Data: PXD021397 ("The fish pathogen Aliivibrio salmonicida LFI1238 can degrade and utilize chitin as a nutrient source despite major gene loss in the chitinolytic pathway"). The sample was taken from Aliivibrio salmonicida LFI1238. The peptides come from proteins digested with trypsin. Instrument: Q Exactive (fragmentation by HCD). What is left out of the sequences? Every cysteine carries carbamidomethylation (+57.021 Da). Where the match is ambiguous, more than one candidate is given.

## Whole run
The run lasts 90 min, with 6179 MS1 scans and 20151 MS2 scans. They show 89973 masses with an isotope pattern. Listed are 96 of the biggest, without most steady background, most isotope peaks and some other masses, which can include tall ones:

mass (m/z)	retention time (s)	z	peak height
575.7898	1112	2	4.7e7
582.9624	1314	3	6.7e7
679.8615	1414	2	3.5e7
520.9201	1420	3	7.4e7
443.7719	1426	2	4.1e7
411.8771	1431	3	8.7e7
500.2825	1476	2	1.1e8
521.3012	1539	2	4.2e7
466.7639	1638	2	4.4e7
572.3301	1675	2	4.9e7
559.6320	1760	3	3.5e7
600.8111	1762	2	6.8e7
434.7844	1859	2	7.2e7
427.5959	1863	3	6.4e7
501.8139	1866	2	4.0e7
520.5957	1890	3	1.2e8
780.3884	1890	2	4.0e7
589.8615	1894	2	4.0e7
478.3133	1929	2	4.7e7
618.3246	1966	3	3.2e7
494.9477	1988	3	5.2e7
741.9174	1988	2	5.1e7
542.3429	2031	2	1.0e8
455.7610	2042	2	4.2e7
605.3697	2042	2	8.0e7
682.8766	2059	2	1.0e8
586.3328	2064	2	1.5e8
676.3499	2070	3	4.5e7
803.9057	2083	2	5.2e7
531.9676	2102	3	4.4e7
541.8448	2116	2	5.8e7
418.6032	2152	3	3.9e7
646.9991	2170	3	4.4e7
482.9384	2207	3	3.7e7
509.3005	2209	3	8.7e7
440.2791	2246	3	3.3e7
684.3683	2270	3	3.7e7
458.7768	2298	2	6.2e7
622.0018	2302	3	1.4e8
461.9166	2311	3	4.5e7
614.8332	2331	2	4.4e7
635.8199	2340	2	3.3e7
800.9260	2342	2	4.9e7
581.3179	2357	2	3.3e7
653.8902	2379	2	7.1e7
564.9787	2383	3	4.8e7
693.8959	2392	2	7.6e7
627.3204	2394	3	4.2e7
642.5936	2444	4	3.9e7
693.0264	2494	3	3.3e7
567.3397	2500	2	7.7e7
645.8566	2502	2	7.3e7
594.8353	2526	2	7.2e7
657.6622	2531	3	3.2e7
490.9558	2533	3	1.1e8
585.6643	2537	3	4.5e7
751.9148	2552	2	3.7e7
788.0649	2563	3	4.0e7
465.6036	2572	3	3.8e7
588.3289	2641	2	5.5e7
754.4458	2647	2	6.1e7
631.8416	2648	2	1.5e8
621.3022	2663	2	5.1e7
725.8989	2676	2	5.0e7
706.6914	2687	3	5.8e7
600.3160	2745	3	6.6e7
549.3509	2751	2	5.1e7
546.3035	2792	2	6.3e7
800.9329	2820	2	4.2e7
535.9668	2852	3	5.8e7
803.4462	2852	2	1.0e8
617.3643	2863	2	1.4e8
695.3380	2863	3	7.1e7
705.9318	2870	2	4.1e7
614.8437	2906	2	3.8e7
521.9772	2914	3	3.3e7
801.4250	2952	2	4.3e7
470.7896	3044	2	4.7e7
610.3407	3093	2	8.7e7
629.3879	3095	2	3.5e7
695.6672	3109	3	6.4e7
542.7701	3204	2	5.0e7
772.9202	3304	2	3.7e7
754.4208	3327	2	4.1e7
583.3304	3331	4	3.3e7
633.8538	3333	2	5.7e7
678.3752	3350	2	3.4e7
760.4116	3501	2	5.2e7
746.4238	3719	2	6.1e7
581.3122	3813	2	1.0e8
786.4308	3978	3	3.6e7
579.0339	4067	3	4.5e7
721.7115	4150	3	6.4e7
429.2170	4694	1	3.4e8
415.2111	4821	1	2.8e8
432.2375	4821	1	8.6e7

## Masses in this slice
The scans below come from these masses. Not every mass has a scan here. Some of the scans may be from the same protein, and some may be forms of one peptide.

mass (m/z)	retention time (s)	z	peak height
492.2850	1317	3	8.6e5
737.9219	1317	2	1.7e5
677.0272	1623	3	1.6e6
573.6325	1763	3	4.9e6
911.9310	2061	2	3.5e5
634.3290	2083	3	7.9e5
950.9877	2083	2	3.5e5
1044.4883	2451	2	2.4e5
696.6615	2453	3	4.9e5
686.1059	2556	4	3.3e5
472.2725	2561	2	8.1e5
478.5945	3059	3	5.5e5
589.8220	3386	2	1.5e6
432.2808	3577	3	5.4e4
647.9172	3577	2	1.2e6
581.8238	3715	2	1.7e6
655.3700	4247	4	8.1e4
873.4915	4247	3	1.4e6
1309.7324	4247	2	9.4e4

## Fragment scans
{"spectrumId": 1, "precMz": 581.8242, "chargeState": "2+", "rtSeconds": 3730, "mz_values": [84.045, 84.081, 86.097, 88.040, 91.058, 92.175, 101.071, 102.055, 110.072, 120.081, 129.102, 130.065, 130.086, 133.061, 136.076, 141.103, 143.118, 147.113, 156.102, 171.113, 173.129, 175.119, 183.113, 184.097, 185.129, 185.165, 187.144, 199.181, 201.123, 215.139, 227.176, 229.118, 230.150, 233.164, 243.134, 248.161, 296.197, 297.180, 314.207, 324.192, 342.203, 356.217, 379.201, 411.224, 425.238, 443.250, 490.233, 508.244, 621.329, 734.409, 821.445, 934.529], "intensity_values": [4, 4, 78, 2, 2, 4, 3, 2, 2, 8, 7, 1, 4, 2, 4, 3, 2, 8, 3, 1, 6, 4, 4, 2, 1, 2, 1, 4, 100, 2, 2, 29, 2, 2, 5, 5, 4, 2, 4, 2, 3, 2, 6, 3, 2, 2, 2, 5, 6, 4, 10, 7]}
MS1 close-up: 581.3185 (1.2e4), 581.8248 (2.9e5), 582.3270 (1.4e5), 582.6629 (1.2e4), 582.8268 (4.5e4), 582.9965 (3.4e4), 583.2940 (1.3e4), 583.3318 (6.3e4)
Rank 1: DILSLLEMTK, 0.99
Matched peaks:
  147.113 y(1)
  248.161 y(2)
  379.201 y(3)
  508.244 y(4)
  621.329 y(5)
  734.409 y(6)
  821.445 y(7)
  411.224 y(7)^2
  934.529 y(8)
  229.118 b(2)
  342.203 b(3)
  129.102 y(1)-H2O
  130.086 y(1)-NH3
  230.150 y(2)-H2O
  490.233 y(4)-H2O
  324.192 b(3)-H2O
  88.040 a(1)
  201.123 a(2)
  314.207 a(3)
  199.181 int IL-CO
  215.139 int LE-CO
  227.176 int IL
  243.134 int LE
  356.217 int LLE
  443.250 int SLLE
  84.045 Imm-E-H2O
  84.081 Imm-K-NH3
  86.097 Imm-L/I
  102.055 Imm-E

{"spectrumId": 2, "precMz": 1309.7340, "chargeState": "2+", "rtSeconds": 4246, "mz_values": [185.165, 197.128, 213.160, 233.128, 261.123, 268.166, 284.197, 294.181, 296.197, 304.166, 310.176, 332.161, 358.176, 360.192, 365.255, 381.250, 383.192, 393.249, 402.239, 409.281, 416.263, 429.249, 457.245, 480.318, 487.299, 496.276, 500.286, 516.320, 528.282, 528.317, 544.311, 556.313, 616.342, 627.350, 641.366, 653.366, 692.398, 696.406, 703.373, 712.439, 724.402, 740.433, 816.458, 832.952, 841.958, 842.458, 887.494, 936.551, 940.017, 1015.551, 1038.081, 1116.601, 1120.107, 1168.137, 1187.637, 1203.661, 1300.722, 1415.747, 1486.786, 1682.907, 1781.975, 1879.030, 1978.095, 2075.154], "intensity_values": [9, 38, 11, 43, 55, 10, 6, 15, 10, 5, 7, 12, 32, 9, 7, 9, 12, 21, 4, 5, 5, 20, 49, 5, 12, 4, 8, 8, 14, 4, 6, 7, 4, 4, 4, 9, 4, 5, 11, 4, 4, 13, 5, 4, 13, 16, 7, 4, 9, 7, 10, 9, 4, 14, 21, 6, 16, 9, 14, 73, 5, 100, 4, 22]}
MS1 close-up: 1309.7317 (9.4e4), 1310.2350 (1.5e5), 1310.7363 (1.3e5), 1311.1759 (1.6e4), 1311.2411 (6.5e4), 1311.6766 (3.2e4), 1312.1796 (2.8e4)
Rank 1: VIAPYPVPVPVADIATQALSEAGLAR, 0.99
Matched peaks:
  416.263 y(4)
  487.299 y(5)
  616.342 y(6)
  703.373 y(7)
  816.458 y(8)
  887.494 y(9)
  1015.551 y(10)
  1116.601 y(11)
  1187.637 y(12)
  1300.722 y(13)
  1415.747 y(14)
  1486.786 y(15)
  1682.907 y(17)
  841.958 y(17)^2
  1781.975 y(18)
  1879.030 y(19)
  940.017 y(19)^2
  1978.095 y(20)
  2075.154 y(21)
  1038.081 y(21)^2
  1168.137 y(23)^2
  1203.661 y(24)^2
  213.160 b(2)
  284.197 b(3)
  381.250 b(4)
  544.311 b(5)
  641.366 b(6)
  740.433 b(7)
  936.551 b(9)
  832.952 y(17)-H2O^2
  185.165 a(2)
  516.320 a(5)
  712.439 a(7)
  197.128 int PV
  233.128 int PY-CO
  261.123 int PY
  268.166 int PVA
  294.181 int PVP
  296.197 int VPV
  332.161 int APY
  358.176 int PYP
  360.192 int YPV
  383.192 int PVAD
  393.249 int PVPV
  457.245 int PYPV
  496.276 int PVADI
  653.366 int PYPVPV
  842.458 y(17)^2 13C

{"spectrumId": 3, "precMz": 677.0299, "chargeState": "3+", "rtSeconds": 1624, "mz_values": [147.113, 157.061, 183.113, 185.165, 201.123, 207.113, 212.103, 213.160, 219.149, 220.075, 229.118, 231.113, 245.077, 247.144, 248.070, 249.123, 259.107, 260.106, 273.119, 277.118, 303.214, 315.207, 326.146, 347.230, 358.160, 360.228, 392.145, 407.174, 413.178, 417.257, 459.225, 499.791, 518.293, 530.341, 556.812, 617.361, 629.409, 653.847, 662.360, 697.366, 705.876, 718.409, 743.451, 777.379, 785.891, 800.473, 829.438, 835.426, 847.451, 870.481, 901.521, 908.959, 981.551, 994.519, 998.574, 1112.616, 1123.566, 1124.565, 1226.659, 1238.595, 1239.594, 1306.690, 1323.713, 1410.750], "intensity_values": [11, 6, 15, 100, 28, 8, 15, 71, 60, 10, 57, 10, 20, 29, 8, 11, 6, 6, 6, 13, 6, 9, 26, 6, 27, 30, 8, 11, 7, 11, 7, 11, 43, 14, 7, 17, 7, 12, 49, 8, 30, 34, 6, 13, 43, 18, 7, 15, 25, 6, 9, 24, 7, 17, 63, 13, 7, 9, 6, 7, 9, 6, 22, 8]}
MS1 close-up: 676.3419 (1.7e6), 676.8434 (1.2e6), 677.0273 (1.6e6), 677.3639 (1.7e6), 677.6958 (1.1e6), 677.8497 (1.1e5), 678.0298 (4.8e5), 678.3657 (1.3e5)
Rank 1: LVFVCSPNNPTGNVINRK, 0.99
Matched peaks:
  147.113 y(1)
  303.214 y(2)
  417.257 y(3)
  530.341 y(4)
  629.409 y(5)
  315.207 y(5)^2
  743.451 y(6)
  800.473 y(7)
  901.521 y(8)
  998.574 y(9)
  499.791 y(9)^2
  1112.616 y(10)
  556.812 y(10)^2
  1226.659 y(11)
  1323.713 y(12)
  662.360 y(12)^2
  1410.750 y(13)
  705.876 y(13)^2
  785.891 y(14)^2
  835.426 y(15)^2
  908.959 y(16)^2
  213.160 b(2)
  360.228 b(3)
  981.551 y(9)-NH3
  1306.690 y(12)-NH3
  653.847 y(12)-NH3^2
  697.366 y(13)-NH3^2
  777.379 y(14)-NH3^2
  185.165 a(2)
  212.103 int PN
  219.149 int VF-CO
  220.075 int CS-CO
  247.144 int VF
  248.070 int CS
  260.106 int VC
  273.119 int TGN
  326.146 int PNN
  407.174 int FVC
  413.178 int SPNN

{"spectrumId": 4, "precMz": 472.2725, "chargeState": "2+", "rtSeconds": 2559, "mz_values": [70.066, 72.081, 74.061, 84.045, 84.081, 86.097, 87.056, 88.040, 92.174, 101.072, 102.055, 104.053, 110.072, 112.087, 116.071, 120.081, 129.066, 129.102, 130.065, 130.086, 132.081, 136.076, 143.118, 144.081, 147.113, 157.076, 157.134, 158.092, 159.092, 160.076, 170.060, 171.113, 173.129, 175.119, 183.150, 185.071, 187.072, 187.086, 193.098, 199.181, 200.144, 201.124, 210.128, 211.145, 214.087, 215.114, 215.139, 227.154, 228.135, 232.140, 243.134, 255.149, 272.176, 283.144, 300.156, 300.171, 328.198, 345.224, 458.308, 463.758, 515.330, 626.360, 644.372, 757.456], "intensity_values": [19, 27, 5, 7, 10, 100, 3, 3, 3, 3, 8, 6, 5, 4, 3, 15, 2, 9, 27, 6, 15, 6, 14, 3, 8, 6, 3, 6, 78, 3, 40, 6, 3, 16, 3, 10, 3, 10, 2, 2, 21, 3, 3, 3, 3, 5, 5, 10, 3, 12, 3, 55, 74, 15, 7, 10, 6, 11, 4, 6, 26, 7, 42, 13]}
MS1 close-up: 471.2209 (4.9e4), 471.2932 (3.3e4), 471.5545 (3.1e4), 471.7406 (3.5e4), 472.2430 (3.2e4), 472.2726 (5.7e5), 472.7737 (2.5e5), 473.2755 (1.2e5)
Rank 1: WLEGILGR, 0.99
Matched peaks:
  175.119 y(1)
  232.140 y(2)
  345.224 y(3)
  458.308 y(4)
  515.330 y(5)
  644.372 y(6)
  757.456 y(7)
  300.171 b(2)
  158.092 y(1)-NH3
  215.114 y(2)-NH3
  328.198 y(3)-NH3
  626.360 y(6)-H2O
  272.176 a(2)
  463.758 parent-NH3^2
  143.118 int GI-CO
  171.113 int GI
  187.072 int EG
  215.139 int LE-CO
  243.134 int LE
  300.156 int LEG
  84.045 Imm-E-H2O
  86.097 Imm-L/I
  102.055 Imm-E
  112.087 Imm-R-NH3
  159.092 Imm-W

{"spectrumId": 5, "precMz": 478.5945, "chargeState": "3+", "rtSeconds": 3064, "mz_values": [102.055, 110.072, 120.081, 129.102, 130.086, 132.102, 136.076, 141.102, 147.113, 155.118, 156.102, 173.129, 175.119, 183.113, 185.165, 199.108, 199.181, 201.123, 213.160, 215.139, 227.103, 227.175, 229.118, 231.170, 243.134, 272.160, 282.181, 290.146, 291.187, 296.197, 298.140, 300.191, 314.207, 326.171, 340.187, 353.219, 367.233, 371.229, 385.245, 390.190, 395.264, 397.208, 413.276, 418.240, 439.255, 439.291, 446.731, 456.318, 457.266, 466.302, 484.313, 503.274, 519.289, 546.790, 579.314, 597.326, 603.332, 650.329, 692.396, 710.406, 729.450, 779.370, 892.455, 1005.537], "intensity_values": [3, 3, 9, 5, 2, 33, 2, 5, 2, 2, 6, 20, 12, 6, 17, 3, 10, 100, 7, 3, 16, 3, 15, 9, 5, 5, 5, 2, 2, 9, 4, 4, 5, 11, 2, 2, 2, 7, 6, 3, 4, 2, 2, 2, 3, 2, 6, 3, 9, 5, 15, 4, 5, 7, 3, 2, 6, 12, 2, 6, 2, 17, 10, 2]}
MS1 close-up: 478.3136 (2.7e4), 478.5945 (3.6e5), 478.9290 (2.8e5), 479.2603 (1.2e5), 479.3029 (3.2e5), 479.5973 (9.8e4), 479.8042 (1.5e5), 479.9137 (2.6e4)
Relative to scan 1, the neutral mass is about 271.13 Da heavier. The peaks in common include scan 1's b(2). Shifted by that mass: that scan's y(1) to 418.240 (y(3) here), y(2) to 519.289 (y(4) here), y(3) to 650.329 (y(5) here), y(4) to 779.370 (y(6) here), y(5) to 892.455 (y(7) here).
Rank 1: DILSLLEMTKDR, 0.99
Matched peaks:
  175.119 y(1)
  290.146 y(2)
  418.240 y(3)
  519.289 y(4)
  650.329 y(5)
  779.370 y(6)
  390.190 y(6)^2
  892.455 y(7)
  446.731 y(7)^2
  1005.537 y(8)
  503.274 y(8)^2
  546.790 y(9)^2
  603.332 y(10)^2
  229.118 b(2)
  201.123 a(2)
  314.207 a(3)
  199.181 int IL-CO
  215.139 int LE-CO
  227.175 int IL
  243.134 int LE
  102.055 Imm-E

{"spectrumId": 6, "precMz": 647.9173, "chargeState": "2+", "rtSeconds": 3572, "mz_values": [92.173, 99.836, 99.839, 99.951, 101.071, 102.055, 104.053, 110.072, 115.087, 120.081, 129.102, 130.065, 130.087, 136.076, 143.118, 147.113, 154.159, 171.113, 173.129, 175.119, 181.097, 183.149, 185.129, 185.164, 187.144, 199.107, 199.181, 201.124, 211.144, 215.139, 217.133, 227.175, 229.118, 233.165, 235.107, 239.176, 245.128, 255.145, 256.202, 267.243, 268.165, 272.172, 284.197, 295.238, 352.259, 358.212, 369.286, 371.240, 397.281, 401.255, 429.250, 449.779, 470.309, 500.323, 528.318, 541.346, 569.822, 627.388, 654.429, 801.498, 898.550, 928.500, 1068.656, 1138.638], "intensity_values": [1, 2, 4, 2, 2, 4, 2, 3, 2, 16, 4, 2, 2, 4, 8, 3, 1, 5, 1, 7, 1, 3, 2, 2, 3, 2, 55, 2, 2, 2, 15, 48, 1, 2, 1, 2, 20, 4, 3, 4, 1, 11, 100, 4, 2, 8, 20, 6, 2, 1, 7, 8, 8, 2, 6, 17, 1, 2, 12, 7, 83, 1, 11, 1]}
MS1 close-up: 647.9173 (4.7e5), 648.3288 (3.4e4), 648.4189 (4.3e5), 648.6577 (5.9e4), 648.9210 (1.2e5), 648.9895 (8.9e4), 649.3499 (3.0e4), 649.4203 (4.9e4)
Rank 1: LLGLPFIAVVPR, 0.99
Matched peaks:
  175.119 y(1)
  272.172 y(2)
  371.240 y(3)
  470.309 y(4)
  541.346 y(5)
  654.429 y(6)
  801.498 y(7)
  401.255 y(7)^2
  898.550 y(8)
  449.779 y(8)^2
  1068.656 y(10)
  227.175 b(2)
  284.197 b(3)
  397.281 b(4)
  255.145 y(2)-NH3
  199.181 a(2)
  256.202 a(3)
  369.286 a(4)
  143.118 int LG-CO
  171.113 int LG
  183.149 int LP-CO
  185.129 int IA
  211.144 int LP
  217.133 int PF-CO
  245.128 int PF
  268.165 int GLP
  358.212 int LPF
  429.250 int PFIA
  528.318 int PFIAV
  627.388 int PFIAVV
  120.081 Imm-F

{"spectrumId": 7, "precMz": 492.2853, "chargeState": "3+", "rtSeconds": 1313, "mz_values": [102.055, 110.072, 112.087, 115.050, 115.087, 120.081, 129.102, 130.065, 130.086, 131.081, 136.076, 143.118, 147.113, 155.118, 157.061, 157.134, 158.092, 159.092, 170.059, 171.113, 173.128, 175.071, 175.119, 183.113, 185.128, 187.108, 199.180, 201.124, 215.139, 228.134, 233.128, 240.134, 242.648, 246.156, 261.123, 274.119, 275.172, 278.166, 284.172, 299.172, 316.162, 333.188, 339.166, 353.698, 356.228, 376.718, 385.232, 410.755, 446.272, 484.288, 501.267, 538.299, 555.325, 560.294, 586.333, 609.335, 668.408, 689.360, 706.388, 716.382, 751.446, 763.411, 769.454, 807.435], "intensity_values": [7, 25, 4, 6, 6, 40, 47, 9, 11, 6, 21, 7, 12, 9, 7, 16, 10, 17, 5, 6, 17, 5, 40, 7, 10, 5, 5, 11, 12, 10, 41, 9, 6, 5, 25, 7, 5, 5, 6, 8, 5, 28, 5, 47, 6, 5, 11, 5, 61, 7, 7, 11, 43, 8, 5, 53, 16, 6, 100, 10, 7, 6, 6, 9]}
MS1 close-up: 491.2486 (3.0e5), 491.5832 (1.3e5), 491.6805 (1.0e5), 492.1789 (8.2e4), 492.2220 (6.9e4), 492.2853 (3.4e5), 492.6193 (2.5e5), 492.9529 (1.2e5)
Rank 1: KQVQALTPYLSAR, 0.99
Matched peaks:
  175.119 y(1)
  246.156 y(2)
  333.188 y(3)
  446.272 y(4)
  609.335 y(5)
  706.388 y(6)
  353.698 y(6)^2
  807.435 y(7)
  356.228 b(3)
  484.288 b(4)
  242.648 b(4)^2
  555.325 b(5)
  278.166 b(5)^2
  668.408 b(6)
  769.454 b(7)
  385.232 b(7)^2
  158.092 y(1)-NH3
  316.162 y(3)-NH3
  689.360 y(6)-NH3
  240.134 b(2)-NH3
  120.081 b(2)-H2O^2
  538.299 b(5)-NH3
  751.446 b(7)-H2O
  376.718 b(7)-NH3^2
  157.134 int AL-CO
  173.128 int LS-CO
  183.113 int LS-H2O
  185.128 int AL
  201.124 int LS
  215.139 int LT
  228.134 int QV
  233.128 int PY-CO
  261.123 int PY
  299.172 int VQA
  112.087 Imm-R-NH3
  136.076 Imm-Y

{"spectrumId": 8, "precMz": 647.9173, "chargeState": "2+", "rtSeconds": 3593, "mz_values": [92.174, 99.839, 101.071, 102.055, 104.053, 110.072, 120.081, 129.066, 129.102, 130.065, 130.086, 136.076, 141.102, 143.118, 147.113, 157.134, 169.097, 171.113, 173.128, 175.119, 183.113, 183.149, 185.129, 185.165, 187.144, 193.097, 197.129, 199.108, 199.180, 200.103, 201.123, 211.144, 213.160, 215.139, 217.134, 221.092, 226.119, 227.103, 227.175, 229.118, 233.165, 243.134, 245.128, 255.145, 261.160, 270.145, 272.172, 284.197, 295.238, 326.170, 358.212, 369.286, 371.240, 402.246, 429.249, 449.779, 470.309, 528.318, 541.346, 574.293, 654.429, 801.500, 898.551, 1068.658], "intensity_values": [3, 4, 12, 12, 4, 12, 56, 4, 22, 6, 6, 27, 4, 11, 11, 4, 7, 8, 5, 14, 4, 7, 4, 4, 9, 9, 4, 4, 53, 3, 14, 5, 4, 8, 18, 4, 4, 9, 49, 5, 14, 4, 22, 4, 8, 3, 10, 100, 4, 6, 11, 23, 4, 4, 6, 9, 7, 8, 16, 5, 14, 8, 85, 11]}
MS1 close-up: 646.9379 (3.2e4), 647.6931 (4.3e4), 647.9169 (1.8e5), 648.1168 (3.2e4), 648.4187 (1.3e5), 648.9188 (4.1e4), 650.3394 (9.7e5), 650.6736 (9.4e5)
Same precursor as scan 6 and at about the same time. Recurring here: scan 6's y(3), y(4), y(5), y(6), y(7), y(8), y(8)^2 and y(10).
Rank 1: LLGLPFIAVVPR, 0.99
Matched peaks:
  175.119 y(1)
  272.172 y(2)
  371.240 y(3)
  470.309 y(4)
  541.346 y(5)
  654.429 y(6)
  801.500 y(7)
  898.551 y(8)
  449.779 y(8)^2
  1068.658 y(10)
  227.175 b(2)
  284.197 b(3)
  255.145 y(2)-NH3
  199.180 a(2)
  143.118 int LG-CO
  157.134 int IA-CO
  171.113 int LG
  183.149 int LP-CO
  185.129 int IA
  197.129 int VP
  211.144 int LP
  217.134 int PF-CO
  233.165 int FI-CO
  245.128 int PF
  261.160 int FI
  358.212 int LPF
  429.249 int PFIA
  528.318 int PFIAV
  120.081 Imm-F

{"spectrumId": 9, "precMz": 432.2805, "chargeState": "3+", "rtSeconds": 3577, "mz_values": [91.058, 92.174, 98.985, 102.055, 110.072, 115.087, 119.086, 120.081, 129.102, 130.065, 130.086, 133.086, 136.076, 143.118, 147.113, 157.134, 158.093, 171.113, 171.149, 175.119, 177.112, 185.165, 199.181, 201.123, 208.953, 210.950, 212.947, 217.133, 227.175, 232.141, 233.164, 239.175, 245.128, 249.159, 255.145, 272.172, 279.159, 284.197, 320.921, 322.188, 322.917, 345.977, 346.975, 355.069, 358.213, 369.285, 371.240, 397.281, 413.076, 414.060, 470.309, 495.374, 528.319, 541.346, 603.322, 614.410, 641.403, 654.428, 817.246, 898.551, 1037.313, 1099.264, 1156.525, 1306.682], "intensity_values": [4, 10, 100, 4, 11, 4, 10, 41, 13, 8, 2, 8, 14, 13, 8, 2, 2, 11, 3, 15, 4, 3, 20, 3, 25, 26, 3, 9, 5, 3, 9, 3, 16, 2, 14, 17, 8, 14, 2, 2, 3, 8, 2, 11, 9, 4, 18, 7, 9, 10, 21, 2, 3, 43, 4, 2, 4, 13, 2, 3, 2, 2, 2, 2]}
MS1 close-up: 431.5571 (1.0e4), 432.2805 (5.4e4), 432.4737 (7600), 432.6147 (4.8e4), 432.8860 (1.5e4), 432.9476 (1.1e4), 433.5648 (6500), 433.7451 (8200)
The same neutral mass as scan 6, in a different charge state and at about the same time. Shared peaks include scan 6's b(4), y(1), y(2), y(3), y(4), y(5), y(6) and y(8).
Rank 1: LLGLPFIAVVPR, 0.99
Matched peaks:
  175.119 y(1)
  272.172 y(2)
  371.240 y(3)
  470.309 y(4)
  541.346 y(5)
  654.428 y(6)
  898.551 y(8)
  227.175 b(2)
  284.197 b(3)
  397.281 b(4)
  641.403 b(6)
  158.093 y(1)-NH3
  255.145 y(2)-NH3
  199.181 a(2)
  369.285 a(4)
  358.213 int LPF
  528.319 int PFIAV
  120.081 Imm-F

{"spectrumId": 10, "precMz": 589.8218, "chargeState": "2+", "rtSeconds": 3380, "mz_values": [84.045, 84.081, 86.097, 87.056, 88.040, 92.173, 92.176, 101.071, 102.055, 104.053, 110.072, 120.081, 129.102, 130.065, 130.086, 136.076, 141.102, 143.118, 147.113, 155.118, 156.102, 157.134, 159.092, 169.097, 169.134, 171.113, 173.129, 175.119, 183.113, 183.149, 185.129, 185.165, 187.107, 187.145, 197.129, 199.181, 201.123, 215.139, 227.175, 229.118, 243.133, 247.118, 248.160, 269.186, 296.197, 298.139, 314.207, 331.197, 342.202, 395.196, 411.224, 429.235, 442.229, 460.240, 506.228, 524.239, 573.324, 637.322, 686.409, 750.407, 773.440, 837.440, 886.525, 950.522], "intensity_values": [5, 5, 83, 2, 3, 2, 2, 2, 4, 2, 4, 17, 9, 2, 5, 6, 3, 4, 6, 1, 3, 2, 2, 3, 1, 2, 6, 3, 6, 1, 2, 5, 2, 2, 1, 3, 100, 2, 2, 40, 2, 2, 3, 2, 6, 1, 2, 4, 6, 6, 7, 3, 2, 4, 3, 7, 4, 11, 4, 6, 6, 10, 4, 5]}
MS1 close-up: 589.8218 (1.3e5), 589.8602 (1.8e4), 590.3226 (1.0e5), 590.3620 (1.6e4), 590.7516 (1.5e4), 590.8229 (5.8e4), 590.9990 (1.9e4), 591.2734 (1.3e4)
Compared with scan 1, this peptide measures about 16.00 Da heavier. Shared peaks include that scan's b(2), b(3), y(1) and y(2). Moved by the same mass: scan 1's y(3) to 395.196, y(4) to 524.239, y(5) to 637.322, y(6) to 750.407, y(7) to 837.440.
Rank 1: DILSLLEM[Oxidation]TK, 0.99
Matched peaks:
  147.113 y(1)
  248.160 y(2)
  395.196 y(3)
  524.239 y(4)
  637.322 y(5)
  750.407 y(6)
  837.440 y(7)
  950.522 y(8)
  229.118 b(2)
  342.202 b(3)
  429.235 b(4)
  129.102 y(1)-H2O
  130.086 y(1)-NH3
  331.197 y(3)-CH4SO
  460.240 y(4)-CH4SO
  506.228 y(4)-H2O
  573.324 y(5)-CH4SO
  686.409 y(6)-CH4SO
  773.440 y(7)-CH4SO
  886.525 y(8)-CH4SO
  411.224 b(4)-H2O
  88.040 a(1)
  201.123 a(2)
  314.207 a(3)
  199.181 int IL-CO
  215.139 int LE-CO
  227.175 int IL
  243.133 int LE
  84.045 Imm-E-H2O
  84.081 Imm-K-NH3
  86.097 Imm-L/I
  102.055 Imm-E
  104.053 Imm-M

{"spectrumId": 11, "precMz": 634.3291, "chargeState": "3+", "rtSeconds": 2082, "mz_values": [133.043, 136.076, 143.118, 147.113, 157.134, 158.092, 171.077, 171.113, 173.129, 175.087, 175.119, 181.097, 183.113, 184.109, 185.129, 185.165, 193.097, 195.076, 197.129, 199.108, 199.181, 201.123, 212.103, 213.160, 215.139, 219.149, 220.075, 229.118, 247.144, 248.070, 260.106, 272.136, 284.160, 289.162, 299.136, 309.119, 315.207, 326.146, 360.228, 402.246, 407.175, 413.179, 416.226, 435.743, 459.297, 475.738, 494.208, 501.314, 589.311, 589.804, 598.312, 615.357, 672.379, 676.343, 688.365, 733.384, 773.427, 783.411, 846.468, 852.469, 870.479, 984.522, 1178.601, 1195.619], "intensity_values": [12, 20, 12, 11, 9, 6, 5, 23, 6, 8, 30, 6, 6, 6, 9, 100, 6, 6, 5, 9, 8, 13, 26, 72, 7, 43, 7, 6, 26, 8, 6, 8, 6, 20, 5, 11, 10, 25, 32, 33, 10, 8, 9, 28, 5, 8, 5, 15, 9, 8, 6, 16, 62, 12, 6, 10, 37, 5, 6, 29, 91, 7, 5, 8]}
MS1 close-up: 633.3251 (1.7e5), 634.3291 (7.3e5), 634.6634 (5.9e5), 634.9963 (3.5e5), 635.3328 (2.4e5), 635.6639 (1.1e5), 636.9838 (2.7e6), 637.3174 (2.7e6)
Against scan 3, the neutral mass is about 128.10 Da lighter. Shared peaks include scan 3's b(2) and b(3). Shifted by that mass: that scan's y(3) to 289.162 (y(2) here), y(4) to 402.246 (y(3) here), y(5) to 501.314 (y(4) here), y(6) to 615.357 (y(5) here), y(7) to 672.379 (y(6) here).
Rank 1: LVFVCSPNNPTGNVINR, 0.99
Matched peaks:
  175.119 y(1)
  289.162 y(2)
  402.246 y(3)
  501.314 y(4)
  615.357 y(5)
  672.379 y(6)
  773.427 y(7)
  870.479 y(8)
  435.743 y(8)^2
  984.522 y(9)
  1195.619 y(11)
  598.312 y(11)^2
  213.160 b(2)
  360.228 b(3)
  459.297 b(4)
  158.092 y(1)-NH3
  272.136 y(2)-NH3
  852.469 y(8)-H2O
  1178.601 y(11)-NH3
  589.311 y(11)-H2O^2
  589.804 y(11)-NH3^2
  185.165 a(2)
  171.113 int PT-CO
  181.097 int PT-H2O
  184.109 int PN-CO
  199.108 int PT
  212.103 int PN
  219.149 int VF-CO
  220.075 int CS-CO
  247.144 int VF
  248.070 int CS
  260.106 int VC
  299.136 int SPN
  326.146 int PNN
  407.175 int FVC
  413.179 int SPNN
  494.208 int FVCS
  133.043 Imm-C(cam)

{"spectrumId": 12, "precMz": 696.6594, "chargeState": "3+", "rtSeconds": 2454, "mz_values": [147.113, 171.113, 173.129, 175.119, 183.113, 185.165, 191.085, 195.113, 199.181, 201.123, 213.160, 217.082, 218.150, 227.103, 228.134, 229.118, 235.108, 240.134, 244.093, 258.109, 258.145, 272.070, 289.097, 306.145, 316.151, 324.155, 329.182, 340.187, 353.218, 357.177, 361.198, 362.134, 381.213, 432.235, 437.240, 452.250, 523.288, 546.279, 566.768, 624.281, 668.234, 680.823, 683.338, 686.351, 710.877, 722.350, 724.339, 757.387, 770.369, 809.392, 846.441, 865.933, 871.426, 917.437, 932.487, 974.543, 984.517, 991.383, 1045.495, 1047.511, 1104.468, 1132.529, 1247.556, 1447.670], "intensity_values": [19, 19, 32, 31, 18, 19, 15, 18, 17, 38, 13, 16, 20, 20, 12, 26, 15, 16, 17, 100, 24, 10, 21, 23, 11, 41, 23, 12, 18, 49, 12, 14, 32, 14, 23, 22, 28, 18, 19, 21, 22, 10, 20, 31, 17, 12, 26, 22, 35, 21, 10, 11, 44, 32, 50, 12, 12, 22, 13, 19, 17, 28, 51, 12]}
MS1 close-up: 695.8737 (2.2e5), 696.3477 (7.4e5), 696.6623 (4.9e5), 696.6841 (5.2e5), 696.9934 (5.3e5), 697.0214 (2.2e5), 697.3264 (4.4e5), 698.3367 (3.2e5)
Rank 1: YSECQPPELINAYAAYAK, 0.90
Matched peaks:
  147.113 y(1)
  218.150 y(2)
  381.213 y(3)
  452.250 y(4)
  523.288 y(5)
  686.351 y(6)
  757.387 y(7)
  871.426 y(8)
  984.517 y(9)
  710.877 y(13)^2
  668.234 b(5)
  991.383 b(8)
  1104.468 b(9)
  201.123 y(2)-NH3
  362.134 b(3)-H2O
  306.145 int AYA
  324.155 int PPE
  340.187 int PEL
  437.240 int PPEL
Probable co-eluting peptide: GAEVIGISIDSQFSHNAWR (3+), giving y(1) 175.119, b(3) 258.109, b(4) 357.177, y(2) 361.198, y(3) 432.235, y(4) 546.279, y(5) 683.338, y(6) 770.369, y(7) 917.437, y(8) 1045.495, y(9) 1132.529, y(10) 1247.556, y(12) 1447.670

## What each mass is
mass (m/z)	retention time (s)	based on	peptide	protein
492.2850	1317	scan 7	KQVQALTPYLSAR	hisC
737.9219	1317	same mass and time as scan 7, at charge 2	KQVQALTPYLSAR	hisC
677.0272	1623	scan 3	LVFVCSPNNPTGNVINRK	hisC
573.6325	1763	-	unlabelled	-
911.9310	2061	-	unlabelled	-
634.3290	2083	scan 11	LVFVCSPNNPTGNVINR	hisC
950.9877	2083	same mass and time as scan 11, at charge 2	LVFVCSPNNPTGNVINR	hisC
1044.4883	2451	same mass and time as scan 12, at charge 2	YSECQPPELINAYAAYAK	hisC
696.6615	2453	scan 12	YSECQPPELINAYAAYAK	hisC
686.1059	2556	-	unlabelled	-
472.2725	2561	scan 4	WLEGILGR	cds1
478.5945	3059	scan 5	DILSLLEMTKDR	hisC
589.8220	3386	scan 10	DILSLLEM[Oxidation]TK	hisC
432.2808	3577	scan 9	LLGLPFIAVVPR	cds1
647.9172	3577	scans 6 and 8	LLGLPFIAVVPR	cds1
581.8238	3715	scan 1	DILSLLEMTK	hisC
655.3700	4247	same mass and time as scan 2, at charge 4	VIAPYPVPVPVADIATQALSEAGLAR	hisC
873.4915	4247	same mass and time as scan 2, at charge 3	VIAPYPVPVPVADIATQALSEAGLAR	hisC
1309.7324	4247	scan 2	VIAPYPVPVPVADIATQALSEAGLAR	hisC

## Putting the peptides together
- Scans 1, 2, 3, 5, 7, 10, 11 and 12: 7 peptides of Histidinol-phosphate aminotransferase (hisC, B6EJ89). These scans cover residues 7-19, 50-67, 144-173 and 234-259 of its 346 residues.
- Scans 4, 6, 8 and 9: 2 peptides of L-cysteine desulfhydrase Cds1 (cds1, B6EH69). These scans cover residues 95-106 and 274-281 of its 354 residues.